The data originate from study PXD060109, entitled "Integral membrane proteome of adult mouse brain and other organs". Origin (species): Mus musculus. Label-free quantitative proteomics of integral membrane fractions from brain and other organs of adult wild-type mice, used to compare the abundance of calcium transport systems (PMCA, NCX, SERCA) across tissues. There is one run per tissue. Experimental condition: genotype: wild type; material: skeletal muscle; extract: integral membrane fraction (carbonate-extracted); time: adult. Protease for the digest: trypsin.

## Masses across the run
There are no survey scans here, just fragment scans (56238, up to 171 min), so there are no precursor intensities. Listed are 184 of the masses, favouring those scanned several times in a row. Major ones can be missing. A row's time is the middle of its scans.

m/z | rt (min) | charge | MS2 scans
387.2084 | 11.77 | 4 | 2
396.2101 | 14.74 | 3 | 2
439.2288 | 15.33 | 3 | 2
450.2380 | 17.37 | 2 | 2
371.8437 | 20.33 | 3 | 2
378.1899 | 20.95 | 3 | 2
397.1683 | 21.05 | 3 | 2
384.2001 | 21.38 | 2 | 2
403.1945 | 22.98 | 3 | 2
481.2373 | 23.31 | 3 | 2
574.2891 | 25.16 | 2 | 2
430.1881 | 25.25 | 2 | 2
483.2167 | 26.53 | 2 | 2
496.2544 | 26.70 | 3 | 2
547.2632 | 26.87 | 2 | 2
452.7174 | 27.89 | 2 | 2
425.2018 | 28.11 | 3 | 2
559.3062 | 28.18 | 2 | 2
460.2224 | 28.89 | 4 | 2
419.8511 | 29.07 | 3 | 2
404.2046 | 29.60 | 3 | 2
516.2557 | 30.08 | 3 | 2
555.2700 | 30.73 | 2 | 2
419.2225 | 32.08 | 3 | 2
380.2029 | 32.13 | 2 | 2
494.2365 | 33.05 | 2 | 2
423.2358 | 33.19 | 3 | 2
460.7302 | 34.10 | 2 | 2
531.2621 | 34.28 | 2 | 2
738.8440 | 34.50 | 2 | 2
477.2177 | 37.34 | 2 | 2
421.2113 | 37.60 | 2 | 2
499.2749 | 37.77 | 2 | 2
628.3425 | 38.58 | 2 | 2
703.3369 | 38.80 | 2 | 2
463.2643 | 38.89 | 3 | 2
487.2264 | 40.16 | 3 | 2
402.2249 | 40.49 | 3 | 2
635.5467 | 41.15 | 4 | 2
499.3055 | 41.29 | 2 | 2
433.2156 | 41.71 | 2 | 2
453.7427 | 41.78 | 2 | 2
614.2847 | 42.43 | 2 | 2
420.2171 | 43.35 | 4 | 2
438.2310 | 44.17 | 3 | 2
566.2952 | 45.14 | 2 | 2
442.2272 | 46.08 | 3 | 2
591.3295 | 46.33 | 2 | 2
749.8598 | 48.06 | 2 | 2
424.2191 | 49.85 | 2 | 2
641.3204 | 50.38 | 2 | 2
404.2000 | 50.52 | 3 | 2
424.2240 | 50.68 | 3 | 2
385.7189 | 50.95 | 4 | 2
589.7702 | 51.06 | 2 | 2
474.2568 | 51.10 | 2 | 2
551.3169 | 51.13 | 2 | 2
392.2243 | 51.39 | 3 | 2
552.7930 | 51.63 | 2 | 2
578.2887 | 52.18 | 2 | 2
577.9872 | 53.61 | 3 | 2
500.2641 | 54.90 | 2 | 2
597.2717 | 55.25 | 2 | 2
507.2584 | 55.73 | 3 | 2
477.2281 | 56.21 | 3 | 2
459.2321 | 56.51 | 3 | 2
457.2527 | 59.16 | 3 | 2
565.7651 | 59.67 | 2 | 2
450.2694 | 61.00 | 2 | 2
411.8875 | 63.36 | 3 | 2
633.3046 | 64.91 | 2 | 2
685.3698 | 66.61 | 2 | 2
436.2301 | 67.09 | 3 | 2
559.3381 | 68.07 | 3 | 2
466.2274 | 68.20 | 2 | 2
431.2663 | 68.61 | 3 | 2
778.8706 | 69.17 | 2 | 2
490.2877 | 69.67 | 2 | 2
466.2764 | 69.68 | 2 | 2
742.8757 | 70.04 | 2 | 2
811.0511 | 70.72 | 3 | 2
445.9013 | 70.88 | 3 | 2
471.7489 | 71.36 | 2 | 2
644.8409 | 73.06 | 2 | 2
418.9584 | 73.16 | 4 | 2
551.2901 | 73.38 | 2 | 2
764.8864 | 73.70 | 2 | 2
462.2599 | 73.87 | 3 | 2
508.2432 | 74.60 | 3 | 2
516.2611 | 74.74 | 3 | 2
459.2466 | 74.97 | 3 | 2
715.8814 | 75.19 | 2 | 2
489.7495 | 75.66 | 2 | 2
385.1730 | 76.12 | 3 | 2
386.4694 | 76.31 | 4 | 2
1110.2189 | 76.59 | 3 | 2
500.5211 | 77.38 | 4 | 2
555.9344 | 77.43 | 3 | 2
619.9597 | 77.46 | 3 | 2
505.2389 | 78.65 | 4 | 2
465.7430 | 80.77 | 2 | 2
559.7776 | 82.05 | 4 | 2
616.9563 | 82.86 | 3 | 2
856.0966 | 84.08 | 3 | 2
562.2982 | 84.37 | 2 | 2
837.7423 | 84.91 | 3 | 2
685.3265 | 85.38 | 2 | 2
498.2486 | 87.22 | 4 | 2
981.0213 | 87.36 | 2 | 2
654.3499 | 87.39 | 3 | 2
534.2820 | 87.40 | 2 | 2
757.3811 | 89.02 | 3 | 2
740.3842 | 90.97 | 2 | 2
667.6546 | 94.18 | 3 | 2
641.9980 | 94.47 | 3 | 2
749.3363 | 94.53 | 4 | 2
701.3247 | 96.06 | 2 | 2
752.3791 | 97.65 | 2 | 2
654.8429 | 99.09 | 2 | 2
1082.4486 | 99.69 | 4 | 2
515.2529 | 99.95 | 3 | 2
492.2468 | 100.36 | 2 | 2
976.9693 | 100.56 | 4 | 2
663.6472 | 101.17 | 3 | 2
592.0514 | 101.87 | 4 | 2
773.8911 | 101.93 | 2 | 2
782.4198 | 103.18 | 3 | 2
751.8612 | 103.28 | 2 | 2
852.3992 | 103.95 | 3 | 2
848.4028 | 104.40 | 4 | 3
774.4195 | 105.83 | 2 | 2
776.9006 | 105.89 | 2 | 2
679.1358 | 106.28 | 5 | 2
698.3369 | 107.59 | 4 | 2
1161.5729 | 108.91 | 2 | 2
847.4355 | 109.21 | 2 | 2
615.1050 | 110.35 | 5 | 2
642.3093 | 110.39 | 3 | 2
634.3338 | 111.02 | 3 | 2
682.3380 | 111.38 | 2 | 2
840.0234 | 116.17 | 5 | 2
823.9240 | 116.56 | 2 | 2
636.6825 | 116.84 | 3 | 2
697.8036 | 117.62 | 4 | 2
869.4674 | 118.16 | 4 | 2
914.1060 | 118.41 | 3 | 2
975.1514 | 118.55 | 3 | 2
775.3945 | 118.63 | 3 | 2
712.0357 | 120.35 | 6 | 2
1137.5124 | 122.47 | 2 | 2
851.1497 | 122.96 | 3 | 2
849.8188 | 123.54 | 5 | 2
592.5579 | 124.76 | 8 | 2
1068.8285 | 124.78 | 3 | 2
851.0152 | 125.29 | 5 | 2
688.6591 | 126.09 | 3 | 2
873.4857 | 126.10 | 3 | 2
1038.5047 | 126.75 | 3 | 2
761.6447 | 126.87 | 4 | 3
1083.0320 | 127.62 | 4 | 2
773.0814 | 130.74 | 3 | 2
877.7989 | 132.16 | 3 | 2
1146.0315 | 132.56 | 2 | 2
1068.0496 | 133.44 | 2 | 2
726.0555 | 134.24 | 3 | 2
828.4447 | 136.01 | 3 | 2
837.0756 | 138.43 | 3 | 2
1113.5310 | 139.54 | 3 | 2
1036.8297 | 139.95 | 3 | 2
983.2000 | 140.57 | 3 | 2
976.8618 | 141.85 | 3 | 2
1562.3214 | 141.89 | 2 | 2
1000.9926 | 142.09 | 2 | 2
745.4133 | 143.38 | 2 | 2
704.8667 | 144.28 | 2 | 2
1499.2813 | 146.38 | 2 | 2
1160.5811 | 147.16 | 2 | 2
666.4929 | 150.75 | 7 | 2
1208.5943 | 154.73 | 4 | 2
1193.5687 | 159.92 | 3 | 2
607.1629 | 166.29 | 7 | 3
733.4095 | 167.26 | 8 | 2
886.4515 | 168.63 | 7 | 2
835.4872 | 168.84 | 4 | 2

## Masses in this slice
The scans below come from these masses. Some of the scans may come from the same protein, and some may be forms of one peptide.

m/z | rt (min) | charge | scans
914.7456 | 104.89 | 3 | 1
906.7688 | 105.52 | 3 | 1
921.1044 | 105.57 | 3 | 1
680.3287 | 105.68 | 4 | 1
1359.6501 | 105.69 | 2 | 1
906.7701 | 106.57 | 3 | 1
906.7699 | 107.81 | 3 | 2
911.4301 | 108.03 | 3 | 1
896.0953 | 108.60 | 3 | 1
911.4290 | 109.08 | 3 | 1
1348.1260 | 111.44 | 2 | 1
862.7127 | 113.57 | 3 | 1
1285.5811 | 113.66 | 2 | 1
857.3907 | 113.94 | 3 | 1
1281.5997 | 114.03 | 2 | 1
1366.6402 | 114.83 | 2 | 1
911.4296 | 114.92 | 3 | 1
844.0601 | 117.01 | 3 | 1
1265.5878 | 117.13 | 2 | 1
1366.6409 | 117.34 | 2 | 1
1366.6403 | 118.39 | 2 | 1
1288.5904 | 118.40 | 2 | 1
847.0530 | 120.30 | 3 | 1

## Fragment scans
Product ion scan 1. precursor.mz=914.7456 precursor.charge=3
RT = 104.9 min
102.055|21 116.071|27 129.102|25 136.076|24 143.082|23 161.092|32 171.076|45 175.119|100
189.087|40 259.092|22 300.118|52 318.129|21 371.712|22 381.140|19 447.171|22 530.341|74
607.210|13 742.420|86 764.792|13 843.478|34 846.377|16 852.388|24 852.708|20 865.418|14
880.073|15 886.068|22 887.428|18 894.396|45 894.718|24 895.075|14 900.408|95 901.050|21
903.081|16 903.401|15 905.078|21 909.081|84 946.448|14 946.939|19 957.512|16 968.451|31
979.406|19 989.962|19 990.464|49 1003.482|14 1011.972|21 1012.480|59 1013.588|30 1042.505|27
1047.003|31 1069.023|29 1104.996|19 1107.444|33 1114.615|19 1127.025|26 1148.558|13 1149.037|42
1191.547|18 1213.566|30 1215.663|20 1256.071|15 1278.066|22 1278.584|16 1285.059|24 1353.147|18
Possible identities: {"STEEC(cam)LSYFGVSETTGLTPDQVKR + a calcium ion in place of two protons (+37.947 Da) (site open)": "very likely, 90%"}
Fragment assignments: 102.055 -> immonium E | 136.076 -> immonium Y | 161.092 -> a2 | 171.076 -> b2-H2O | 175.119 -> y1 | 189.087 -> b2 | 259.092 -> int. EE | 300.118 -> b3-H2O | 318.129 -> b3 | 371.712 -> y6++ | 447.171 -> b4 | 530.341 -> y4 | 607.210 -> b5 | 742.420 -> y6 | 843.478 -> y7 | 909.081 -> parent-NH3+++ | 968.451 -> y17++ | 1011.972 -> y18++ | 1013.588 -> y9 | 1114.615 -> y10 | 1215.663 -> y11

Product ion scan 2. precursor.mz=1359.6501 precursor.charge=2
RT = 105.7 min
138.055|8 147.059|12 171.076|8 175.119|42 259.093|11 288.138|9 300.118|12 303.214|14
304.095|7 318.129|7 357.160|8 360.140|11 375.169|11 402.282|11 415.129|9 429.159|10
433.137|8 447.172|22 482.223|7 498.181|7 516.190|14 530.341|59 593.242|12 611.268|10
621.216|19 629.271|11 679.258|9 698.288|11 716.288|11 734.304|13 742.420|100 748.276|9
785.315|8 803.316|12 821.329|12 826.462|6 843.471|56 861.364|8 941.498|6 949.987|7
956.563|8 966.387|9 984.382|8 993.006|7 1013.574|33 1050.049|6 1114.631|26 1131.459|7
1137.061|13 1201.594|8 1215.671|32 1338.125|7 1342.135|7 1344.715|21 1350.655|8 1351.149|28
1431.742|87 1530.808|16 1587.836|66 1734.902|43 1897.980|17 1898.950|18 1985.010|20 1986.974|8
Against scan 1, this peptide measures about 23.93 Da lighter. Shared peaks include scan 1's b4, y1, y4, y6, y7, y9, y10 and y11.
Possible identities: {"STEEC(pam)LSYFGVSETTGLTPDQVKR": "very likely, 90%"}
Fragment assignments: 171.076 -> b2-H2O | 175.119 -> y1 | 259.093 -> int. EE | 288.138 -> int. C(pam)L | 300.118 -> b3-H2O | 303.214 -> y2 | 304.095 -> int. EC(pam) | 318.129 -> b3 | 357.160 -> int. C(pam)LS-H2O | 360.140 -> int. TEE | 375.169 -> int. C(pam)LS | 402.282 -> y3 | 415.129 -> int. EEC(pam)-H2O | 429.159 -> b4-H2O | 433.137 -> int. EEC(pam) | 447.172 -> b4 | 530.341 -> y4 | 621.216 -> b5 | 716.288 -> b6-H2O | 734.304 -> b6 | 742.420 -> y6 | 803.316 -> b7-H2O | 821.329 -> b7 | 843.471 -> y7 | 956.563 -> y8 | 966.387 -> b8-H2O | 993.006 -> y18++ | 1013.574 -> y9 | 1114.631 -> y10 | 1131.459 -> b9 | 1215.671 -> y11 | 1344.715 -> y12 | 1350.655 -> parent-H2O++ | 1351.149 -> parent-NH3++ | 1431.742 -> y13 | 1530.808 -> y14 | 1587.836 -> y15 | 1734.902 -> y16 | 1897.980 -> y17 | 1985.010 -> y18

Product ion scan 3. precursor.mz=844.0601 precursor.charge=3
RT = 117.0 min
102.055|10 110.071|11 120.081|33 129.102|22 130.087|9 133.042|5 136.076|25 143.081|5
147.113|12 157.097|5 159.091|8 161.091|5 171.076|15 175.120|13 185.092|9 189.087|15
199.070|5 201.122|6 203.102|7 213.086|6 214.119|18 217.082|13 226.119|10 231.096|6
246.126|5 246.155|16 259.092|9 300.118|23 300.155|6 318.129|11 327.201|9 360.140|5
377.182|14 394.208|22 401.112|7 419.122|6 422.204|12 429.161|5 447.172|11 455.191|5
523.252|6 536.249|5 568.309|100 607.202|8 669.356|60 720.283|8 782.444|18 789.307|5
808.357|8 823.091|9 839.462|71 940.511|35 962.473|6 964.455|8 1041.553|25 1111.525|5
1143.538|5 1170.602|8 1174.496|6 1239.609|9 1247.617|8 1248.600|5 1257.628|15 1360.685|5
Relative to scan 1, this peptide measures about 212.06 Da lighter. The peaks in common include scan 1's b2, b3, b4 and b5.
Possible identities: {"STEEC(cam)LSYFGVSETTGLTPD(-h2o)QVK": "very likely, 85%"}
Fragment assignments: 102.055 -> immonium E | 120.081 -> immonium F | 129.102 -> y1-H2O | 130.087 -> y1-NH3 | 133.042 -> immonium C(cam) | 136.076 -> immonium Y | 147.113 -> y1 | 157.097 -> int. GV | 161.091 -> a2 | 171.076 -> b2-H2O | 185.092 -> int. TT-H2O | 189.087 -> b2 | 199.070 -> int. SE-H2O | 201.122 -> int. LS | 203.102 -> int. TT | 213.086 -> int. TE-H2O | 217.082 -> int. SE | 231.096 -> int. TE | 259.092 -> int. EE | 300.118 -> b3-H2O | 318.129 -> b3 | 360.140 -> int. TEE | 401.112 -> int. EEC(cam)-H2O | 419.122 -> int. EEC(cam) | 422.204 -> int. PD(-h2o)QV | 429.161 -> b4-H2O | 447.172 -> b4 | 455.191 -> int. SYFG | 568.309 -> y5 | 607.202 -> b5 | 669.356 -> y6 | 720.283 -> b6 | 782.444 -> y7 | 789.307 -> b7-H2O | 839.462 -> y8 | 940.511 -> y9 | 1041.553 -> y10 | 1170.602 -> y11 | 1239.609 -> y12-H2O | 1257.628 -> y12

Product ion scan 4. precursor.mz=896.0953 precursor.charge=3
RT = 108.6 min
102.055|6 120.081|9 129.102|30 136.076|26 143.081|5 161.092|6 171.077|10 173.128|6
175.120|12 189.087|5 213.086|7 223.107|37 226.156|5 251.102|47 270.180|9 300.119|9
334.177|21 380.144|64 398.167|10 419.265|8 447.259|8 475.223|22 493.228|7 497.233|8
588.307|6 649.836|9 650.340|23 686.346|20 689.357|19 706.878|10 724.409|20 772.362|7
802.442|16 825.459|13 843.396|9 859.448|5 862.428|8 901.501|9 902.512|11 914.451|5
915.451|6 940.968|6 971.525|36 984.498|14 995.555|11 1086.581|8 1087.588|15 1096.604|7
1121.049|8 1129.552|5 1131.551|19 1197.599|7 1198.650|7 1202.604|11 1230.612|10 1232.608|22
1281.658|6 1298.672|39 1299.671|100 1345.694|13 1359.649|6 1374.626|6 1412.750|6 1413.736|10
Possible identities: {"STEEC(cam)LSYFGVSETTGLTPD(-h2o)QVKR": "long shot, 35%"}
Fragment assignments: 102.055 -> immonium E | 120.081 -> immonium F | 136.076 -> immonium Y | 161.092 -> a2 | 171.077 -> b2-H2O | 175.120 -> y1 | 189.087 -> b2 | 300.119 -> b3-H2O | 724.409 -> y6 | 825.459 -> y7 | 995.555 -> y9 | 1096.604 -> y10 | 1413.736 -> y13

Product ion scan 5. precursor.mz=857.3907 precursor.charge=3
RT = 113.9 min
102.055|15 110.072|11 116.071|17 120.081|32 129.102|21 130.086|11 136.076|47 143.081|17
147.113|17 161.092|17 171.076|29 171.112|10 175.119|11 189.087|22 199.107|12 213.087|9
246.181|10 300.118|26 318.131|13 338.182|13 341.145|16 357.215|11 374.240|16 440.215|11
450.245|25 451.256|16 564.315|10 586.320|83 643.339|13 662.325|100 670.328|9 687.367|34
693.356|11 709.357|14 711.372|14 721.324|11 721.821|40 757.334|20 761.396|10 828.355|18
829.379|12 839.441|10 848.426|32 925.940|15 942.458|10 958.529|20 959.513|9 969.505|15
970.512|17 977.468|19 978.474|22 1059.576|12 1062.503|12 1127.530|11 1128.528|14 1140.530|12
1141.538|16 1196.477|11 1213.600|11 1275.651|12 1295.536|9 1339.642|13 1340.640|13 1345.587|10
Possible identities: no reliable match

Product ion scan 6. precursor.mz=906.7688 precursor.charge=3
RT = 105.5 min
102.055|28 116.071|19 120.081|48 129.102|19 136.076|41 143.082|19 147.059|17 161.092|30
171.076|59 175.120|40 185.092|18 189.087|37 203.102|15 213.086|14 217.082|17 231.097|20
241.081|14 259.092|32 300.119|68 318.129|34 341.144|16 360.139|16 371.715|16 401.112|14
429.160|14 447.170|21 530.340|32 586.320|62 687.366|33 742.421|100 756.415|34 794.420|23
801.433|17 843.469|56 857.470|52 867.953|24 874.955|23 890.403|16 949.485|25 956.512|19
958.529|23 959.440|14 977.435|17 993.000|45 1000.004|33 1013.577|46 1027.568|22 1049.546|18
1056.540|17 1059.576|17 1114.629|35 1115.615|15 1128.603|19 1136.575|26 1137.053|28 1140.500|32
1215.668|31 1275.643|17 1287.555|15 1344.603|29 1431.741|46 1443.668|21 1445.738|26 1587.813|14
Possible identities: none found

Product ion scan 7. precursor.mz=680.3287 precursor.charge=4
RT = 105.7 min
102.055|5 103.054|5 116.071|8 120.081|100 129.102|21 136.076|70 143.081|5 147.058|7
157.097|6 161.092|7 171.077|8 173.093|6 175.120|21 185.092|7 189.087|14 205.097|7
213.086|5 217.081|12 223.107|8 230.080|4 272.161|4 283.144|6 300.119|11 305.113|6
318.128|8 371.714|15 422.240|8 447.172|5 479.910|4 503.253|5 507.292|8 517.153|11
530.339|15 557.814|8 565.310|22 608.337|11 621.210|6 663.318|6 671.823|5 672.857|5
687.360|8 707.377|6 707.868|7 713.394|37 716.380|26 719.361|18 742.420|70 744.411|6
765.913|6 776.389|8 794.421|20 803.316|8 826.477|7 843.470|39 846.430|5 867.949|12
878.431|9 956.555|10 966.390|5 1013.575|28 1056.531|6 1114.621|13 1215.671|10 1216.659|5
Same neutral mass as scan 2, in a different charge state and at about the same time. The peaks in common include scan 2's y1, y4, y6, y7, y8, y9, y10 and y11.
Possible identities: {"STEEC(pam)LSYFGVSETTGLTPDQVKR": "likely, 75%"}
Fragment assignments: 102.055 -> immonium E | 120.081 -> immonium F | 129.102 -> int. GV-CO | 136.076 -> immonium Y | 157.097 -> int. GV | 161.092 -> a2 | 171.077 -> b2-H2O | 175.120 -> y1 | 185.092 -> int. PD-CO | 189.087 -> b2 | 205.097 -> int. FG | 213.086 -> int. PD | 217.081 -> int. SE | 272.161 -> int. TGL | 300.119 -> b3-H2O | 318.128 -> b3 | 371.714 -> y6++ | 422.240 -> y7++ | 447.172 -> b4 | 507.292 -> y9++ | 530.339 -> y4 | 557.814 -> y10++ | 608.337 -> y11++ | 672.857 -> y12++ | 707.377 -> y13-H2O++ | 707.868 -> y13-NH3++ | 716.380 -> y13++ | 742.420 -> y6 | 765.913 -> y14++ | 794.421 -> y15++ | 803.316 -> b7-H2O | 843.470 -> y7 | 867.949 -> y16++ | 956.555 -> y8 | 966.390 -> b8-H2O | 1013.575 -> y9 | 1114.621 -> y10 | 1215.671 -> y11

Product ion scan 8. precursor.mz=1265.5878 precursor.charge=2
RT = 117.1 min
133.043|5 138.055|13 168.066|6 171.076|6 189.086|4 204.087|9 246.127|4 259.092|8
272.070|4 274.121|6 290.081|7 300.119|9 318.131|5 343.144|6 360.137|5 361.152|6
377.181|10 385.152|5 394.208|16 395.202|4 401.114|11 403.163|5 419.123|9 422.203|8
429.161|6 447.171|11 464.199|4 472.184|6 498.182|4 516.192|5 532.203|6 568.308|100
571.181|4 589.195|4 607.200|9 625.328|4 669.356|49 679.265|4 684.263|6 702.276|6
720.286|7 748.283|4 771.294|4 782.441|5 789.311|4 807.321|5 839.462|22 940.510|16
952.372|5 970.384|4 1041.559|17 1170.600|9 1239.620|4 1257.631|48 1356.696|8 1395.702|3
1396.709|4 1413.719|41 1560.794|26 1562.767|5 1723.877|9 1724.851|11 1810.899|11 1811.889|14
Same neutral mass as scan 3, at another charge and at about the same time. The peaks in common include that scan's y5, y6, y7, y8, y9, y10, y11 and y12.
Possible identities: {"STEEC(cam)LSYFGVSETTGLTPD(-h2o)QVK": "very likely, 85%"}
Fragment assignments: 133.043 -> immonium C(cam) | 171.076 -> b2-H2O | 189.086 -> b2 | 246.127 -> int. C(cam)L-CO | 259.092 -> int. EE | 272.070 -> int. EC(cam)-H2O | 274.121 -> int. C(cam)L | 290.081 -> int. EC(cam) | 300.119 -> b3-H2O | 318.131 -> b3 | 343.144 -> int. C(cam)LS-H2O | 360.137 -> int. TEE | 361.152 -> int. C(cam)LS | 385.152 -> int. EC(cam)L-H2O | 401.114 -> int. EEC(cam)-H2O | 403.163 -> int. EC(cam)L | 419.123 -> int. EEC(cam) | 422.203 -> int. PD(-h2o)QV | 429.161 -> b4-H2O | 447.171 -> b4 | 532.203 -> int. EEC(cam)L | 568.308 -> y5 | 589.195 -> b5-H2O | 607.200 -> b5 | 669.356 -> y6 | 702.276 -> b6-H2O | 720.286 -> b6 | 782.441 -> y7 | 789.311 -> b7-H2O | 807.321 -> b7 | 839.462 -> y8 | 940.510 -> y9 | 952.372 -> b8-H2O | 970.384 -> b8 | 1041.559 -> y10 | 1170.600 -> y11 | 1239.620 -> y12-H2O | 1257.631 -> y12 | 1356.696 -> y13 | 1395.702 -> y14-H2O | 1396.709 -> y14-NH3 | 1413.719 -> y14 | 1560.794 -> y15 | 1723.877 -> y16 | 1810.899 -> y17 | 1811.889 -> y17 M+1

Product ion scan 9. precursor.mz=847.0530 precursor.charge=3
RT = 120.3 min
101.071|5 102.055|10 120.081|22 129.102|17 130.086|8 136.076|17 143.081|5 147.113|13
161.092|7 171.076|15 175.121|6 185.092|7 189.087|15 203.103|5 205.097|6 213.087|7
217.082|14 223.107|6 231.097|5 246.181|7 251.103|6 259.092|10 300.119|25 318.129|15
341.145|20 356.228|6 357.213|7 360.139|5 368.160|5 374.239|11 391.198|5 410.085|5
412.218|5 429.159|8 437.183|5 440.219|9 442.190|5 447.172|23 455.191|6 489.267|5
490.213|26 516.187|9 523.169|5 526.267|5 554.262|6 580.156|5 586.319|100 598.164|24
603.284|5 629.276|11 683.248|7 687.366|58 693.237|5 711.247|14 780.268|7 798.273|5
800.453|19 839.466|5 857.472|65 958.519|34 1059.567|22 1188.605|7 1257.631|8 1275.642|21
Compared with scan 8, this peptide measures about 8.98 Da heavier. Shared peaks include scan 8's b2, b3 and b4.
Possible identities: {"STEEC(triox)LSYFGVSETTGLTPDQVK": "very likely, 90%"}
Fragment assignments: 101.071 -> immonium Q | 102.055 -> immonium E | 120.081 -> immonium F | 129.102 -> y1-H2O | 130.086 -> y1-NH3 | 136.076 -> immonium Y | 147.113 -> y1 | 161.092 -> a2 | 171.076 -> b2-H2O | 185.092 -> int. PD-CO | 189.087 -> b2 | 203.103 -> int. TT | 205.097 -> int. FG | 213.087 -> int. PD | 217.082 -> int. SE | 223.107 -> int. SY-CO | 231.097 -> int. TE | 246.181 -> y2 | 251.103 -> int. SY | 259.092 -> int. EE | 300.119 -> b3-H2O | 318.129 -> b3 | 341.145 -> int. PDQ | 356.228 -> y3-H2O | 357.213 -> y3-NH3 | 360.139 -> int. TEE | 368.160 -> int. YFG | 374.239 -> y3 | 391.198 -> int. FGVS | 410.085 -> int. EEC(triox) | 429.159 -> b4-H2O | 442.190 -> int. TPDQ | 447.172 -> b4 | 455.191 -> int. SYFG | 489.267 -> y4 | 523.169 -> int. EEC(triox)L | 580.156 -> b5-H2O | 586.319 -> y5 | 598.164 -> b5 | 687.366 -> y6 | 693.237 -> b6-H2O | 711.247 -> b6 | 780.268 -> b7-H2O | 800.453 -> y7 | 839.466 -> y8-H2O | 857.472 -> y8 | 958.519 -> y9 | 1059.567 -> y10 | 1188.605 -> y11 | 1257.631 -> y12-H2O | 1275.642 -> y12

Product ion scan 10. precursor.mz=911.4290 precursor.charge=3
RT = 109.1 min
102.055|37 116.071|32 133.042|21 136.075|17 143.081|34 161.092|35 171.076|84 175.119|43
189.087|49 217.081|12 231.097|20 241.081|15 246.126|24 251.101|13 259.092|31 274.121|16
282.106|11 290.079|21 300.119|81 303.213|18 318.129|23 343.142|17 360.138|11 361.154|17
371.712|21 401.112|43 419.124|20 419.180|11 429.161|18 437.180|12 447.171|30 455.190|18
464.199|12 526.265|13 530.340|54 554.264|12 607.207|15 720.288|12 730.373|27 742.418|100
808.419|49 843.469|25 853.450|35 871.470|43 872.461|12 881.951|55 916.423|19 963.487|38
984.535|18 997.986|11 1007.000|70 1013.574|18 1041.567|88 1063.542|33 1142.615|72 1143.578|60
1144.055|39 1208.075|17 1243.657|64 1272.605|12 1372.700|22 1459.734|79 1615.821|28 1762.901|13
Relative to scan 1, the neutral mass is about 9.95 Da lighter. Shared peaks include that scan's b2, b3, b4, b5, y1, y4, y6 and y6++. Moved by the same mass, divided by the ion's charge: that scan's y17++ to 963.487, y18++ to 1007.000.
Possible identities: {"STEEC(cam)LSYFGVSETTGLT(fo)PDQVKR": "likely, 80%", "STEEC(cam)LSYFGVSETT(fo)GLTPDQVKR": "long shot, 5%"}
The doubt is over which residue is modified.
Fragment assignments under the best match: 102.055 -> immonium E | 133.042 -> immonium C(cam) | 136.075 -> immonium Y | 161.092 -> a2 | 171.076 -> b2-H2O | 175.119 -> y1 | 189.087 -> b2 | 217.081 -> int. SE | 231.097 -> int. TE | 241.081 -> int. EE-H2O | 246.126 -> int. C(cam)L-CO | 251.101 -> int. SY | 259.092 -> int. EE | 274.121 -> int. C(cam)L | 290.079 -> int. EC(cam) | 300.119 -> b3-H2O | 303.213 -> y2 | 318.129 -> b3 | 343.142 -> int. C(cam)LS-H2O | 360.138 -> int. TEE | 361.154 -> int. C(cam)LS | 371.712 -> y6++ | 401.112 -> int. EEC(cam)-H2O | 419.124 -> int. EEC(cam) | 419.180 -> a4 | 429.161 -> b4-H2O | 447.171 -> b4 | 455.190 -> int. SYFG | 530.340 -> y4 | 607.207 -> b5 | 720.288 -> b6 | 730.373 -> y13++ | 742.418 -> y6 | 808.419 -> y15++ | 853.450 -> y7-H2O | 871.470 -> y7 | 881.951 -> y16++ | 963.487 -> y17++ | 984.535 -> y8 | 997.986 -> y18-H2O++ | 1007.000 -> y18++ | 1041.567 -> y9 | 1063.542 -> y19++ | 1142.615 -> y10 | 1208.075 -> y21++ | 1243.657 -> y11 | 1272.605 -> y22++ | 1372.700 -> y12 | 1459.734 -> y13 | 1615.821 -> y15 | 1762.901 -> y16

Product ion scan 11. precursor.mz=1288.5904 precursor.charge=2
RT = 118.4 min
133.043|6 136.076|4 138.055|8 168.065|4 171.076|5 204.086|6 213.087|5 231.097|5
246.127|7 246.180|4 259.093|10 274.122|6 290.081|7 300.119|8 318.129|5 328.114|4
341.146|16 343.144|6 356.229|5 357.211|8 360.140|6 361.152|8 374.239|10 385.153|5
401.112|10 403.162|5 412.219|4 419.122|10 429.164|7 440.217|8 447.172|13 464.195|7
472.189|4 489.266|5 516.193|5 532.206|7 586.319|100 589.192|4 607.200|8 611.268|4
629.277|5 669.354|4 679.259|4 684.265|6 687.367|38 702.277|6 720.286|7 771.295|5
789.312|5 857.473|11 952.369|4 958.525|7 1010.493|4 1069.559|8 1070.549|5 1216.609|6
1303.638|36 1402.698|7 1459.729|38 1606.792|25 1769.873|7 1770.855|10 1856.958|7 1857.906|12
Relative to scan 9, this peptide measures about 37.03 Da heavier. Shared peaks include scan 9's b4, y2, y3, y4, y5, y6, y8 and y9.
Possible identities: {"STEEC(cam)LSYFGVSET(fo)TGLTPDQVK": "likely, 80%", "STEEC(cam)LSYFGVSETT(fo)GLTPDQVK": "long shot, 5%"}
The doubt is over which residue is modified.
Fragment assignments under the best match: 133.043 -> immonium C(cam) | 136.076 -> immonium Y | 171.076 -> b2-H2O | 213.087 -> int. PD | 231.097 -> int. TE | 246.127 -> int. C(cam)L-CO | 246.180 -> y2 | 259.093 -> int. EE | 274.122 -> int. C(cam)L | 290.081 -> int. EC(cam) | 300.119 -> b3-H2O | 318.129 -> b3 | 341.146 -> int. PDQ | 343.144 -> int. C(cam)LS-H2O | 356.229 -> y3-H2O | 357.211 -> y3-NH3 | 360.140 -> int. TEE | 361.152 -> int. C(cam)LS | 374.239 -> y3 | 385.153 -> int. EC(cam)L-H2O | 401.112 -> int. EEC(cam)-H2O | 403.162 -> int. EC(cam)L | 419.122 -> int. EEC(cam) | 429.164 -> b4-H2O | 440.217 -> int. PDQV | 447.172 -> b4 | 489.266 -> y4 | 532.206 -> int. EEC(cam)L | 586.319 -> y5 | 589.192 -> b5-H2O | 607.200 -> b5 | 669.354 -> y6-H2O | 687.367 -> y6 | 702.277 -> b6-H2O | 720.286 -> b6 | 789.312 -> b7-H2O | 857.473 -> y8 | 952.369 -> b8-H2O | 958.525 -> y9 | 1069.559 -> y10-H2O | 1216.609 -> y11 | 1303.638 -> y12 | 1402.698 -> y13 | 1459.729 -> y14 | 1606.792 -> y15 | 1769.873 -> y16

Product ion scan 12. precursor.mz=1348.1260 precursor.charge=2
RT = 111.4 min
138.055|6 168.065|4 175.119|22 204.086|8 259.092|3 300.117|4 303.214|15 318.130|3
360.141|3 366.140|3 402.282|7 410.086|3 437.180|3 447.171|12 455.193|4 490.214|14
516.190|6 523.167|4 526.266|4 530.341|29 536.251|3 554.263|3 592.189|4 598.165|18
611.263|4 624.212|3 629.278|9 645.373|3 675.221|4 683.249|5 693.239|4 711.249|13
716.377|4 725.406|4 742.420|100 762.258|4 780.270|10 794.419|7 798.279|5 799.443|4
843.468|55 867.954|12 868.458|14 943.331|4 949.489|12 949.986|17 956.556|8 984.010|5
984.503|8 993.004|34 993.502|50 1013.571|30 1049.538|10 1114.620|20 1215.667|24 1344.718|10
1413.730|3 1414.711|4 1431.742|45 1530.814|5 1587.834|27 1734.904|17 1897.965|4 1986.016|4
Relative to scan 9, the neutral mass is about 156.10 Da heavier. Shared peaks include that scan's b3, b4, b5 and b6. Shifted by that mass: scan 9's y1 to 303.214 (y2 here), y2 to 402.282 (y3 here), y3 to 530.341 (y4 here), y4 to 645.373 (y5 here), y5 to 742.420 (y6 here).
Possible identities: {"STEEC(triox)LSYFGVSETTGLTPDQVKR": "very likely, 90%"}
Fragment assignments: 175.119 -> y1 | 259.092 -> int. EE | 300.117 -> b3-H2O | 303.214 -> y2 | 318.130 -> b3 | 360.141 -> int. TEE | 402.282 -> y3 | 410.086 -> int. EEC(triox) | 447.171 -> b4 | 455.193 -> int. SYFG | 523.167 -> int. EEC(triox)L | 530.341 -> y4 | 598.165 -> b5 | 645.373 -> y5 | 693.239 -> b6-H2O | 711.249 -> b6 | 716.377 -> y13++ | 742.420 -> y6 | 780.270 -> b7-H2O | 794.419 -> y15++ | 798.279 -> b7 | 843.468 -> y7 | 867.954 -> y16++ | 868.458 -> y16++ M+1 | 943.331 -> b8-H2O | 949.489 -> y17++ | 949.986 -> y17++ M+1 | 956.556 -> y8 | 993.004 -> y18++ | 993.502 -> y18++ M+1 | 1013.571 -> y9 | 1049.538 -> y19++ | 1114.620 -> y10 | 1215.667 -> y11 | 1344.718 -> y12 | 1413.730 -> y13-H2O | 1414.711 -> y13-NH3 | 1431.742 -> y13 | 1530.814 -> y14 | 1587.834 -> y15 | 1734.904 -> y16 | 1897.965 -> y17

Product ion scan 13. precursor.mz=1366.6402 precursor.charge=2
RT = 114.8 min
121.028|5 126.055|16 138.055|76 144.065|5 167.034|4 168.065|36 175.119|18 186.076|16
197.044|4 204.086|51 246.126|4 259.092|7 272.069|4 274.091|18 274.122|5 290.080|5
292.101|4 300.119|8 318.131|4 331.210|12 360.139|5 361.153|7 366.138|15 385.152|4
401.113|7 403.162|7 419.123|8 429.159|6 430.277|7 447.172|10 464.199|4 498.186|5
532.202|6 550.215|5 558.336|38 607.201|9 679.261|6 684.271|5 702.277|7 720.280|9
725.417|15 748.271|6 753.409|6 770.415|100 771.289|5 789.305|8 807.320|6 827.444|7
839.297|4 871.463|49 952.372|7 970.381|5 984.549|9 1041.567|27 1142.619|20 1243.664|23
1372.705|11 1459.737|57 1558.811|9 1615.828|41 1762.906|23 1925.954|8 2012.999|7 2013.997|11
Compared with scan 1, this peptide measures about 9.95 Da lighter. Shared peaks include scan 1's b3, b4, b5 and y1.
Possible identities: {"STEEC(cam)LSYFGVSETTGLTPDQVK(fo)R": "very likely, 90%"}
Fragment assignments: 175.119 -> y1 | 246.126 -> int. C(cam)L-CO | 259.092 -> int. EE | 272.069 -> int. EC(cam)-H2O | 274.122 -> int. C(cam)L | 290.080 -> int. EC(cam) | 300.119 -> b3-H2O | 318.131 -> b3 | 331.210 -> y2 | 360.139 -> int. TEE | 361.153 -> int. C(cam)LS | 385.152 -> int. EC(cam)L-H2O | 401.113 -> int. EEC(cam)-H2O | 403.162 -> int. EC(cam)L | 419.123 -> int. EEC(cam) | 429.159 -> b4-H2O | 430.277 -> y3 | 447.172 -> b4 | 558.336 -> y4 | 607.201 -> b5 | 702.277 -> b6-H2O | 720.280 -> b6 | 770.415 -> y6 | 789.305 -> b7-H2O | 807.320 -> b7 | 871.463 -> y7 | 952.372 -> b8-H2O | 970.381 -> b8 | 984.549 -> y8 | 1041.567 -> y9 | 1142.619 -> y10 | 1243.664 -> y11 | 1372.705 -> y12 | 1459.737 -> y13 | 1558.811 -> y14 | 1615.828 -> y15 | 1762.906 -> y16 | 1925.954 -> y17 | 2012.999 -> y18 | 2013.997 -> y18 M+1

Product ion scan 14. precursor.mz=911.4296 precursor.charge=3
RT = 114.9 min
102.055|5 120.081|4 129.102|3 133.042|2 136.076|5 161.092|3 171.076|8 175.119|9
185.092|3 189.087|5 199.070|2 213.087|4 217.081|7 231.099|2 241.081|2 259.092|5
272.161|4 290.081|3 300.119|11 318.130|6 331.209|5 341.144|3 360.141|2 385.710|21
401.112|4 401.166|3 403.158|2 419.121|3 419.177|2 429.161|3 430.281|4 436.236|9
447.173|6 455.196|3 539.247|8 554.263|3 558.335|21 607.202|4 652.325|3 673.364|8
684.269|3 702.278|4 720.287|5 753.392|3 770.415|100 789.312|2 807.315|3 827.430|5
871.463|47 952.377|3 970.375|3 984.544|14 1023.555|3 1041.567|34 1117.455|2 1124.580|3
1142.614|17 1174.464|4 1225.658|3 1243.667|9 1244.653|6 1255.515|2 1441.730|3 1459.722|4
Same neutral mass as scan 13, at another charge and at about the same time. Recurring here: scan 13's y4, y6, y7, y8, y9, y10, y11 and y13.
Possible identities: {"STEEC(cam)LSYFGVSETTGLTPDQVK(fo)R": "very likely, 90%"}
Fragment assignments: 102.055 -> immonium E | 120.081 -> immonium F | 133.042 -> immonium C(cam) | 136.076 -> immonium Y | 161.092 -> a2 | 171.076 -> b2-H2O | 175.119 -> y1 | 185.092 -> int. PD-CO | 189.087 -> b2 | 199.070 -> int. SE-H2O | 213.087 -> int. PD | 217.081 -> int. SE | 231.099 -> int. TE | 241.081 -> int. EE-H2O | 259.092 -> int. EE | 272.161 -> int. TGL | 290.081 -> int. EC(cam) | 300.119 -> b3-H2O | 318.130 -> b3 | 331.209 -> y2 | 341.144 -> int. PDQ | 360.141 -> int. TEE | 385.710 -> y6++ | 401.112 -> int. EEC(cam)-H2O | 419.121 -> int. EEC(cam) | 419.177 -> a4 | 429.161 -> b4-H2O | 430.281 -> y3 | 436.236 -> y7++ | 447.173 -> b4 | 558.335 -> y4 | 607.202 -> b5 | 673.364 -> y5 | 702.278 -> b6-H2O | 720.287 -> b6 | 753.392 -> y6-NH3 | 770.415 -> y6 | 789.312 -> b7-H2O | 807.315 -> b7 | 871.463 -> y7 | 952.377 -> b8-H2O | 970.375 -> b8 | 984.544 -> y8 | 1023.555 -> y9-H2O | 1041.567 -> y9 | 1117.455 -> b9 | 1142.614 -> y10 | 1174.464 -> b10 | 1225.658 -> y11-H2O | 1243.667 -> y11 | 1255.515 -> b11-H2O | 1441.730 -> y13-H2O | 1459.722 -> y13

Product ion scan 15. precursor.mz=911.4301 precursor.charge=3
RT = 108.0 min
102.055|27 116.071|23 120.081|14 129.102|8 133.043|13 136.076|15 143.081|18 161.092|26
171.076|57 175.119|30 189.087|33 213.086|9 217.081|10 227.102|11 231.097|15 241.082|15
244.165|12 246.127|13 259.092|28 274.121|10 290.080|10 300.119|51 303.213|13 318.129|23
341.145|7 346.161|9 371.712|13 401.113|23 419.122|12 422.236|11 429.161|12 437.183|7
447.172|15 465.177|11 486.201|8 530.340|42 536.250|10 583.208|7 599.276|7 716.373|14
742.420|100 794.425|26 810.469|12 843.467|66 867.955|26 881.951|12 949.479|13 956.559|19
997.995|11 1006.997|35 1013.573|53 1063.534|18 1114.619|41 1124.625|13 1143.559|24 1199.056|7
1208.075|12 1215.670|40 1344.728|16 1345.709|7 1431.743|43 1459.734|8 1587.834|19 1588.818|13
The same precursor as scan 14, but 7 min earlier. A modification may sit on another residue here, which would move the fragments between the two sites. Shared peaks include that scan's b2, b3, b4 and y1.
Possible identities: {"STEEC(cam)LS(fo)YFGVSETTGLTPDQVKR": "very likely, 90%"}
Fragment assignments: 102.055 -> immonium E | 120.081 -> immonium F | 133.043 -> immonium C(cam) | 136.076 -> immonium Y | 161.092 -> a2 | 171.076 -> b2-H2O | 175.119 -> y1 | 189.087 -> b2 | 213.086 -> int. PD | 217.081 -> int. SE | 231.097 -> int. TE | 241.082 -> int. EE-H2O | 246.127 -> int. C(cam)L-CO | 259.092 -> int. EE | 274.121 -> int. C(cam)L | 290.080 -> int. EC(cam) | 300.119 -> b3-H2O | 303.213 -> y2 | 318.129 -> b3 | 341.145 -> int. PDQ | 371.712 -> y6++ | 401.113 -> int. EEC(cam)-H2O | 419.122 -> int. EEC(cam) | 422.236 -> y7++ | 429.161 -> b4-H2O | 447.172 -> b4 | 530.340 -> y4 | 716.373 -> y13++ | 742.420 -> y6 | 794.425 -> y15++ | 843.467 -> y7 | 867.955 -> y16++ | 949.479 -> y17++ | 956.559 -> y8 | 997.995 -> y18-H2O++ | 1006.997 -> y18++ | 1013.573 -> y9 | 1063.534 -> y19++ | 1114.619 -> y10 | 1143.559 -> y20++ | 1208.075 -> y21++ | 1215.670 -> y11 | 1431.743 -> y13 | 1587.834 -> y15

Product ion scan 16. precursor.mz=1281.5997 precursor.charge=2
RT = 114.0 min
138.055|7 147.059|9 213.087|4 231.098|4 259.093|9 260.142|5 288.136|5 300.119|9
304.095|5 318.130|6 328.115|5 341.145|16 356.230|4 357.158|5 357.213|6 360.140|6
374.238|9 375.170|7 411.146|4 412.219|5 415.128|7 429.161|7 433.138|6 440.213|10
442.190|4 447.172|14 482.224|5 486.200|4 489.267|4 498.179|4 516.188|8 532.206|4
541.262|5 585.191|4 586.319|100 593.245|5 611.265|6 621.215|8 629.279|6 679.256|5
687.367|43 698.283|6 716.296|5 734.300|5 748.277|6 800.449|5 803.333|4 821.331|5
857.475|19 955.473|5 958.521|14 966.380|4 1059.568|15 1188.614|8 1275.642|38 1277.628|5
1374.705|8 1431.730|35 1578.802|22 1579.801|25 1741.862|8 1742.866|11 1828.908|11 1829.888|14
Against scan 2, this peptide measures about 156.10 Da lighter. The peaks in common include scan 2's b3, b4, b5, b6 and b7. Moved by the same mass: that scan's y4 to 374.238 (y3 here), y6 to 586.319 (y5 here), y7 to 687.367 (y6 here), y8 to 800.449 (y7 here), y9 to 857.475 (y8 here).
Possible identities: {"STEEC(pam)LSYFGVSETTGLTPDQVK": "very likely, 90%"}
Fragment assignments: 213.087 -> int. PD | 231.098 -> int. TE | 259.093 -> int. EE | 260.142 -> int. C(pam)L-CO | 288.136 -> int. C(pam)L | 300.119 -> b3-H2O | 304.095 -> int. EC(pam) | 318.130 -> b3 | 341.145 -> int. PDQ | 356.230 -> y3-H2O | 357.158 -> int. C(pam)LS-H2O | 357.213 -> y3-NH3 | 360.140 -> int. TEE | 374.238 -> y3 | 375.170 -> int. C(pam)LS | 415.128 -> int. EEC(pam)-H2O | 429.161 -> b4-H2O | 433.138 -> int. EEC(pam) | 440.213 -> int. PDQV | 442.190 -> int. TPDQ | 447.172 -> b4 | 489.267 -> y4 | 586.319 -> y5 | 621.215 -> b5 | 687.367 -> y6 | 716.296 -> b6-H2O | 734.300 -> b6 | 800.449 -> y7 | 821.331 -> b7 | 857.475 -> y8 | 958.521 -> y9 | 966.380 -> b8-H2O | 1059.568 -> y10 | 1188.614 -> y11 | 1275.642 -> y12 | 1374.705 -> y13 | 1431.730 -> y14 | 1578.802 -> y15 | 1579.801 -> y15 M+1 | 1741.862 -> y16 | 1742.866 -> y16 M+1 | 1828.908 -> y17

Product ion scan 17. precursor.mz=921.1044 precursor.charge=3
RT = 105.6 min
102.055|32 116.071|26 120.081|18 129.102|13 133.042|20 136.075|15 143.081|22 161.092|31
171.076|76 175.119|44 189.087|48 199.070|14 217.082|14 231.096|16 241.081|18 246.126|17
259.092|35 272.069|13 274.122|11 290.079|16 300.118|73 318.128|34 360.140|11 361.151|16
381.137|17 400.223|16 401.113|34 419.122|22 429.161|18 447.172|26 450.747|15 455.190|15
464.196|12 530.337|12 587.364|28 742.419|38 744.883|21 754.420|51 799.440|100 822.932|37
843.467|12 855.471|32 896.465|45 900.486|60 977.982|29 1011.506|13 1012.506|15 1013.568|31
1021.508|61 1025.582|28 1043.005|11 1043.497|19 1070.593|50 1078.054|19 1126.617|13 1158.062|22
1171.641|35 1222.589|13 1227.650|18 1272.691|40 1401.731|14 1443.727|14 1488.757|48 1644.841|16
Relative to scan 1, this peptide measures about 19.08 Da heavier. The peaks in common include scan 1's b2, b3, b4 and y1. Moved by the same mass, divided by the ion's charge: scan 1's y18++ to 1021.508.
Possible identities: {"STEEC(cam)LSYFGVSETTGLTPDQVK(cam)R": "toss-up, 60%", "STEEC(cam)LSYFGVSETTGLTPD(cam)QVKR": "long shot, 10%"}
The doubt is over which residue is modified.
Fragment assignments under the best match: 102.055 -> immonium E | 120.081 -> immonium F | 133.042 -> immonium C(cam) | 136.075 -> immonium Y | 161.092 -> a2 | 171.076 -> b2-H2O | 175.119 -> y1 | 189.087 -> b2 | 199.070 -> int. SE-H2O | 217.082 -> int. SE | 231.096 -> int. TE | 241.081 -> int. EE-H2O | 246.126 -> int. C(cam)L-CO | 259.092 -> int. EE | 272.069 -> int. EC(cam)-H2O | 274.122 -> int. C(cam)L | 290.079 -> int. EC(cam) | 300.118 -> b3-H2O | 318.128 -> b3 | 360.140 -> int. TEE | 361.151 -> int. C(cam)LS | 400.223 -> y6++ | 401.113 -> int. EEC(cam)-H2O | 419.122 -> int. EEC(cam) | 429.161 -> b4-H2O | 447.172 -> b4 | 450.747 -> y7++ | 455.190 -> int. SYFG | 587.364 -> y4 | 744.883 -> y13++ | 799.440 -> y6 | 822.932 -> y15++ | 896.465 -> y16++ | 900.486 -> y7 | 1012.506 -> y18-H2O++ | 1013.568 -> y8 | 1021.508 -> y18++ | 1070.593 -> y9 | 1078.054 -> y19++ | 1158.062 -> y20++ | 1171.641 -> y10 | 1222.589 -> y21++ | 1272.691 -> y11 | 1401.731 -> y12 | 1488.757 -> y13 | 1644.841 -> y15

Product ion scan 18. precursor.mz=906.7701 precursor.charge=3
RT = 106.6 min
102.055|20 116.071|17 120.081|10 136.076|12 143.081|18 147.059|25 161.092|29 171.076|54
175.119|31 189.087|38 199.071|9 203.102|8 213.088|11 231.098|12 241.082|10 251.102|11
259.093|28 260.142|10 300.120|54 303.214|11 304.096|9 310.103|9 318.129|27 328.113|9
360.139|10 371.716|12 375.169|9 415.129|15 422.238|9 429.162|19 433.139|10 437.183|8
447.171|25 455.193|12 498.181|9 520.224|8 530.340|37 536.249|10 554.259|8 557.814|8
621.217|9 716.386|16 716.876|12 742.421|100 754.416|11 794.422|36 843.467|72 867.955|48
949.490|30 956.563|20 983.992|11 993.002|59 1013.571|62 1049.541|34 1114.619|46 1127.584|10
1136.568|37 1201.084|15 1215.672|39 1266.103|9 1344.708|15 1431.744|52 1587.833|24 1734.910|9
The same neutral mass as scan 2, at another charge. Shared peaks include that scan's y9, y10, y11, y12, y13, y15, y16 and y18++.
Possible identities: {"STEEC(pam)LSYFGVSETTGLTPDQVKR": "very likely, 90%"}
Fragment assignments: 102.055 -> immonium E | 120.081 -> immonium F | 136.076 -> immonium Y | 161.092 -> a2 | 171.076 -> b2-H2O | 175.119 -> y1 | 189.087 -> b2 | 203.102 -> int. TT | 213.088 -> int. PD | 231.098 -> int. TE | 241.082 -> int. EE-H2O | 251.102 -> int. SY | 259.093 -> int. EE | 300.120 -> b3-H2O | 303.214 -> y2 | 304.096 -> int. EC(pam) | 318.129 -> b3 | 360.139 -> int. TEE | 371.716 -> y6++ | 375.169 -> int. C(pam)LS | 415.129 -> int. EEC(pam)-H2O | 422.238 -> y7++ | 429.162 -> b4-H2O | 433.139 -> int. EEC(pam) | 447.171 -> b4 | 455.193 -> int. SYFG | 530.340 -> y4 | 557.814 -> y10++ | 621.217 -> b5 | 742.421 -> y6 | 794.422 -> y15++ | 843.467 -> y7 | 867.955 -> y16++ | 949.490 -> y17++ | 956.563 -> y8 | 983.992 -> y18-H2O++ | 993.002 -> y18++ | 1013.571 -> y9 | 1049.541 -> y19++ | 1114.619 -> y10 | 1136.568 -> y20++ | 1201.084 -> y21++ | 1215.672 -> y11 | 1344.708 -> y12 | 1431.744 -> y13 | 1587.833 -> y15 | 1734.910 -> y16

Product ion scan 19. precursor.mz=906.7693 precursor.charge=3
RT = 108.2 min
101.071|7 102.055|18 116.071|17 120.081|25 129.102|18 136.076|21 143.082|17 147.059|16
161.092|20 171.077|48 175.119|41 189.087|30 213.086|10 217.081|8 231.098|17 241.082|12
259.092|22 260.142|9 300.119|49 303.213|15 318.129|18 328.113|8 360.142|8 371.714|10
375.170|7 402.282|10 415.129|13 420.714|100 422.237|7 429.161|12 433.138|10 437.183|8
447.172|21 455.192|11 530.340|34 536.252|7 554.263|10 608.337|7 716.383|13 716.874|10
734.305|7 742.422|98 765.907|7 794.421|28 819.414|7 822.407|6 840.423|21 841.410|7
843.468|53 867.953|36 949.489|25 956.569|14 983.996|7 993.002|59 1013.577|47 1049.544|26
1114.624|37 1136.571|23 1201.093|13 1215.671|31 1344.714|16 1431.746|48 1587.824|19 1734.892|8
Same neutral mass as scan 2, in a different charge state, but 3 min later. Shared peaks include scan 2's y9, y10, y11, y12, y13, y15, y16 and y18++.
Possible identities: {"STEEC(pam)LSYFGVSETTGLTPDQVKR": "very likely, 90%"}
Fragment assignments: 101.071 -> immonium Q | 102.055 -> immonium E | 120.081 -> immonium F | 136.076 -> immonium Y | 161.092 -> a2 | 171.077 -> b2-H2O | 175.119 -> y1 | 189.087 -> b2 | 213.086 -> int. PD | 217.081 -> int. SE | 231.098 -> int. TE | 241.082 -> int. EE-H2O | 259.092 -> int. EE | 300.119 -> b3-H2O | 303.213 -> y2 | 318.129 -> b3 | 360.142 -> int. TEE | 371.714 -> y6++ | 375.170 -> int. C(pam)LS | 402.282 -> y3 | 415.129 -> int. EEC(pam)-H2O | 422.237 -> y7++ | 429.161 -> b4-H2O | 433.138 -> int. EEC(pam) | 447.172 -> b4 | 455.192 -> int. SYFG | 530.340 -> y4 | 608.337 -> y11++ | 716.383 -> y13++ | 734.305 -> b6 | 742.422 -> y6 | 765.907 -> y14++ | 794.421 -> y15++ | 843.468 -> y7 | 867.953 -> y16++ | 949.489 -> y17++ | 983.996 -> y18-H2O++ | 993.002 -> y18++ | 1013.577 -> y9 | 1049.544 -> y19++ | 1114.624 -> y10 | 1136.571 -> y20++ | 1201.093 -> y21++ | 1215.671 -> y11 | 1344.714 -> y12 | 1431.746 -> y13 | 1587.824 -> y15 | 1734.892 -> y16

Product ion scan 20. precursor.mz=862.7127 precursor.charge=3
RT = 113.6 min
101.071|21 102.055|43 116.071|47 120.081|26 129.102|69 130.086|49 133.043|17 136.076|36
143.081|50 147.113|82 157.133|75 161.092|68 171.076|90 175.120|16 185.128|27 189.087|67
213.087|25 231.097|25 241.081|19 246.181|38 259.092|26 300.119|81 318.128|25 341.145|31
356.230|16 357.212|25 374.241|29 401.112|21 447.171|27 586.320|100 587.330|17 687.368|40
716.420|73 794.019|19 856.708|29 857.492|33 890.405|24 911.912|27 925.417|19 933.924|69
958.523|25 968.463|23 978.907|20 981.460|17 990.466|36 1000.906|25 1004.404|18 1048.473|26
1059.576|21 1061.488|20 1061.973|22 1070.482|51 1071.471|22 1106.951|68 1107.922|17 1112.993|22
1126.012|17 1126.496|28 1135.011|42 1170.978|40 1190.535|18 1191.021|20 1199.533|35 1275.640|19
Relative to scan 1, the neutral mass is about 156.10 Da lighter. Recurring here: that scan's b2, b3 and b4. Shifted by that mass: that scan's y4 to 374.241 (y3 here), y6 to 586.320 (y5 here), y7 to 687.368 (y6 here), y10 to 958.523 (y9 here), y11 to 1059.576 (y10 here).
Possible identities: {"STEEC(cam)LSYFGVSETTGLTPDQVK and a calcium ion in place of two protons (+37.947 Da), position not fixed by the fragments": "very likely, 90%"}
Fragment assignments: 101.071 -> immonium Q | 102.055 -> immonium E | 120.081 -> immonium F | 129.102 -> y1-H2O | 130.086 -> y1-NH3 | 133.043 -> immonium C(cam) | 136.076 -> immonium Y | 147.113 -> y1 | 161.092 -> a2 | 171.076 -> b2-H2O | 189.087 -> b2 | 213.087 -> int. PD | 231.097 -> int. TE | 241.081 -> int. EE-H2O | 246.181 -> y2 | 259.092 -> int. EE | 300.119 -> b3-H2O | 318.128 -> b3 | 341.145 -> int. PDQ | 356.230 -> y3-H2O | 357.212 -> y3-NH3 | 374.241 -> y3 | 447.171 -> b4 | 586.320 -> y5 | 687.368 -> y6 | 856.708 -> parent-H2O+++ | 890.405 -> y16++ | 925.417 -> y17-NH3++ | 933.924 -> y17++ | 958.523 -> y9 | 981.460 -> y18-H2O++ | 990.466 -> y18++ | 1059.576 -> y10 | 1061.488 -> y19-H2O++ | 1061.973 -> y19-NH3++ | 1070.482 -> y19++ | 1126.496 -> y20-NH3++ | 1135.011 -> y20++ | 1191.021 -> y21-NH3++ | 1199.533 -> y21++

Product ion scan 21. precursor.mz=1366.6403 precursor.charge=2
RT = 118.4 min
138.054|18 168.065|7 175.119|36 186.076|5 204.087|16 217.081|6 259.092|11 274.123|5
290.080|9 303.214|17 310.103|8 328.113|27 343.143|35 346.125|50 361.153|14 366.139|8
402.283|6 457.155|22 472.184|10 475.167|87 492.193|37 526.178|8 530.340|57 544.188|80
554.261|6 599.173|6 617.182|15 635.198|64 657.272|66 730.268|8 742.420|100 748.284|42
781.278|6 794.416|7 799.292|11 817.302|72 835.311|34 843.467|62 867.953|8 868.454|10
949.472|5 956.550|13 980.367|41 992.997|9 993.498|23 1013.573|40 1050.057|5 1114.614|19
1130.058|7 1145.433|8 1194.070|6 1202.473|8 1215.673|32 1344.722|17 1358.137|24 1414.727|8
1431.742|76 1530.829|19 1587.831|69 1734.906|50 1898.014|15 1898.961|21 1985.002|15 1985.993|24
Same neutral mass as scan 15, at another charge, but 10 min later. A modification may sit on another residue here, which would move the fragments between the two sites. Shared peaks include scan 15's y9, y10, y11, y13, y15, y15++, y16++ and y17++.
Possible identities: {"(fo)-STEEC(cam)LSYFGVSETTGLTPDQVKR": "very likely, 90%"}
Fragment assignments: 175.119 -> y1 | 217.081 -> b2 | 259.092 -> int. EE | 274.123 -> int. C(cam)L | 290.080 -> int. EC(cam) | 303.214 -> y2 | 328.113 -> b3-H2O | 343.143 -> int. C(cam)LS-H2O | 346.125 -> b3 | 361.153 -> int. C(cam)LS | 402.283 -> y3 | 457.155 -> b4-H2O | 475.167 -> b4 | 530.340 -> y4 | 617.182 -> b5-H2O | 635.198 -> b5 | 730.268 -> b6-H2O | 742.420 -> y6 | 748.284 -> b6 | 794.416 -> y15++ | 817.302 -> b7-H2O | 835.311 -> b7 | 843.467 -> y7 | 867.953 -> y16++ | 868.454 -> y16++ M+1 | 949.472 -> y17++ | 956.550 -> y8 | 980.367 -> b8-H2O | 992.997 -> y18++ | 1013.573 -> y9 | 1114.614 -> y10 | 1145.433 -> b9 | 1194.070 -> y21++ | 1202.473 -> b10 | 1215.673 -> y11 | 1344.722 -> y12 | 1358.137 -> parent-NH3++ | 1414.727 -> y13-NH3 | 1431.742 -> y13 | 1530.829 -> y14 | 1587.831 -> y15 | 1734.906 -> y16 | 1985.002 -> y18 | 1985.993 -> y18 M+1

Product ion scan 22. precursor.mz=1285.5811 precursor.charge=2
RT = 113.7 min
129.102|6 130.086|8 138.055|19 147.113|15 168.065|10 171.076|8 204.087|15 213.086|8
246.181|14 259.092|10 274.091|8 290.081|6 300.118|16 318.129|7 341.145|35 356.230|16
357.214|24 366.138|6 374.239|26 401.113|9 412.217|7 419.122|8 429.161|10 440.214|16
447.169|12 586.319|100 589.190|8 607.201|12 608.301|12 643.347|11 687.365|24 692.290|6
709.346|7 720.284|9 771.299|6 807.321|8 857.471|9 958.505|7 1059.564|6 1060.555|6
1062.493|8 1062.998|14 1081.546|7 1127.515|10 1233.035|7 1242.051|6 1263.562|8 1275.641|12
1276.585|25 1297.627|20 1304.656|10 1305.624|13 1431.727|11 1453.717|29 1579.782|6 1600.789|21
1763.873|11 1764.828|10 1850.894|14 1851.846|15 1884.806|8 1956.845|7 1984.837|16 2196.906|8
Relative to scan 16, this peptide measures about 7.96 Da heavier. Recurring here: that scan's b3, b4, y3, y5, y6, y8, y9 and y10.
Possible identities: {"STEEC(cam)LSYFGVSETTGLTPDQVK with a sodium ion in place of a proton (+21.982 Da); the site is not settled": "very likely, 90%"}
Fragment assignments: 129.102 -> y1-H2O | 130.086 -> y1-NH3 | 147.113 -> y1 | 171.076 -> b2-H2O | 213.086 -> int. PD | 246.181 -> y2 | 259.092 -> int. EE | 290.081 -> int. EC(cam) | 300.118 -> b3-H2O | 318.129 -> b3 | 341.145 -> int. PDQ | 356.230 -> y3-H2O | 357.214 -> y3-NH3 | 374.239 -> y3 | 401.113 -> int. EEC(cam)-H2O | 419.122 -> int. EEC(cam) | 429.161 -> b4-H2O | 440.214 -> int. PDQV | 447.169 -> b4 | 586.319 -> y5 | 589.190 -> b5-H2O | 607.201 -> b5 | 687.365 -> y6 | 692.290 -> a6 | 720.284 -> b6 | 807.321 -> b7 | 857.471 -> y8 | 958.505 -> y9 | 1059.564 -> y10 | 1062.493 -> y19++ | 1062.998 -> y19++ M+1 | 1242.051 -> y22++ | 1276.585 -> parent-H2O++ | 1297.627 -> y12 | 1453.717 -> y14 | 1600.789 -> y15 | 1763.873 -> y16 | 1850.894 -> y17 | 1956.845 -> a18 | 1984.837 -> b18 | 2196.906 -> b20

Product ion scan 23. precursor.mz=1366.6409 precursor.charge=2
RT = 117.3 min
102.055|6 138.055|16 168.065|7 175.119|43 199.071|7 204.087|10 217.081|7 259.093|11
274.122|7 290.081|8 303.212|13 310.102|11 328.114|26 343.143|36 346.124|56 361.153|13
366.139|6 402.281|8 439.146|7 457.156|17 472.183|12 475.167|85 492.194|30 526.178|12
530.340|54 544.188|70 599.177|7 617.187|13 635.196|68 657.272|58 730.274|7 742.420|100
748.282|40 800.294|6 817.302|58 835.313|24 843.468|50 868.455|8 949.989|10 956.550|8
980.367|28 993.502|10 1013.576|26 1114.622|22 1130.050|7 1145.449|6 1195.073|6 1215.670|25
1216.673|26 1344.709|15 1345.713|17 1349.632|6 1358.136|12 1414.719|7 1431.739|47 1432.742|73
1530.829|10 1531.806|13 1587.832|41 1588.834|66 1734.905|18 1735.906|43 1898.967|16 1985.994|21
Same precursor as scan 21. Shared peaks include that scan's y8, y9, y10, y11, y12, y13, y15 and y16.
Possible identities: {"(fo)-STEEC(cam)LSYFGVSETTGLTPDQVKR": "very likely, 90%"}
Fragment assignments: 102.055 -> immonium E | 175.119 -> y1 | 199.071 -> b2-H2O | 217.081 -> b2 | 259.093 -> int. EE | 274.122 -> int. C(cam)L | 290.081 -> int. EC(cam) | 303.212 -> y2 | 328.114 -> b3-H2O | 343.143 -> int. C(cam)LS-H2O | 346.124 -> b3 | 361.153 -> int. C(cam)LS | 402.281 -> y3 | 457.156 -> b4-H2O | 475.167 -> b4 | 530.340 -> y4 | 617.187 -> b5-H2O | 635.196 -> b5 | 730.274 -> b6-H2O | 742.420 -> y6 | 748.282 -> b6 | 817.302 -> b7-H2O | 835.313 -> b7 | 843.468 -> y7 | 956.550 -> y8 | 980.367 -> b8-H2O | 1013.576 -> y9 | 1114.622 -> y10 | 1145.449 -> b9 | 1215.670 -> y11 | 1216.673 -> y11 M+1 | 1344.709 -> y12 | 1345.713 -> y12 M+1 | 1358.136 -> parent-NH3++ | 1414.719 -> y13-NH3 | 1431.739 -> y13 | 1432.742 -> y13 M+1 | 1587.832 -> y15 | 1588.834 -> y15 M+1 | 1734.905 -> y16

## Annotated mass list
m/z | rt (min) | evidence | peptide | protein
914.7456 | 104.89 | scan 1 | STEEC(cam)LSYFGVSETTGLTPDQVKR + a calcium ion in place of two protons (+37.947 Da) (site open) | Atp2a1
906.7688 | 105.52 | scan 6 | no label | -
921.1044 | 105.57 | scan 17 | STEEC(cam)LSYFGVSETTGLTPDQVK(cam)R (uncertain) | Atp2a1, if the peptide is right
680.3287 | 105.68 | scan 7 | STEEC(pam)LSYFGVSETTGLTPDQVKR (uncertain) | Atp2a1, if the peptide is right
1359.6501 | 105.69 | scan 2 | STEEC(pam)LSYFGVSETTGLTPDQVKR | Atp2a1
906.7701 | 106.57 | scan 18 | STEEC(pam)LSYFGVSETTGLTPDQVKR | Atp2a1
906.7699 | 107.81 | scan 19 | STEEC(pam)LSYFGVSETTGLTPDQVKR | Atp2a1
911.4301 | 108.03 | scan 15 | STEEC(cam)LS(fo)YFGVSETTGLTPDQVKR | Atp2a1
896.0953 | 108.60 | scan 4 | STEEC(cam)LSYFGVSETTGLTPD(-h2o)QVKR (only a guess) | Atp2a1, if the peptide is right
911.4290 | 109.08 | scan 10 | STEEC(cam)LSYFGVSETTGLT(fo)PDQVKR (site uncertain) | Atp2a1
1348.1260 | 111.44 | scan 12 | STEEC(triox)LSYFGVSETTGLTPDQVKR | Atp2a1
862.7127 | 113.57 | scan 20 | STEEC(cam)LSYFGVSETTGLTPDQVK + a calcium ion in place of two protons (+37.947 Da) (site open) | Atp2a1
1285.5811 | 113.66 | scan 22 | STEEC(cam)LSYFGVSETTGLTPDQVK and a sodium ion in place of a proton (+21.982 Da), position not fixed by the fragments | Atp2a1
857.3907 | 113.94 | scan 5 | no label | -
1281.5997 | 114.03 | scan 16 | STEEC(pam)LSYFGVSETTGLTPDQVK | Atp2a1
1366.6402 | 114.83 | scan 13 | STEEC(cam)LSYFGVSETTGLTPDQVK(fo)R | Atp2a1
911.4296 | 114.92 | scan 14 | STEEC(cam)LSYFGVSETTGLTPDQVK(fo)R | Atp2a1
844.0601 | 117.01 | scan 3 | STEEC(cam)LSYFGVSETTGLTPD(-h2o)QVK | Atp2a1
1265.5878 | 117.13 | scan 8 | STEEC(cam)LSYFGVSETTGLTPD(-h2o)QVK | Atp2a1
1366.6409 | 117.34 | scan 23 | (fo)-STEEC(cam)LSYFGVSETTGLTPDQVKR | Atp2a1
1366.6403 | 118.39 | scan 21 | (fo)-STEEC(cam)LSYFGVSETTGLTPDQVKR | Atp2a1
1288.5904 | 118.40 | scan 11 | STEEC(cam)LSYFGVSET(fo)TGLTPDQVK (site uncertain) | Atp2a1
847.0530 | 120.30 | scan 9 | STEEC(triox)LSYFGVSETTGLTPDQVK | Atp2a1

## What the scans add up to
- Scans 1, 2, 3, 8, 9, 10, 11, 12, 13, 14, 15, 16, 18, 19, 20, 21, 22 and 23: 2 peptides of Sarcoplasmic/endoplasmic reticulum calcium ATPase 1 (Atp2a1, Q8R429). These scans cover residues 8-31 of its 994 residues. Scans 4, 7 and 17 may belong here too.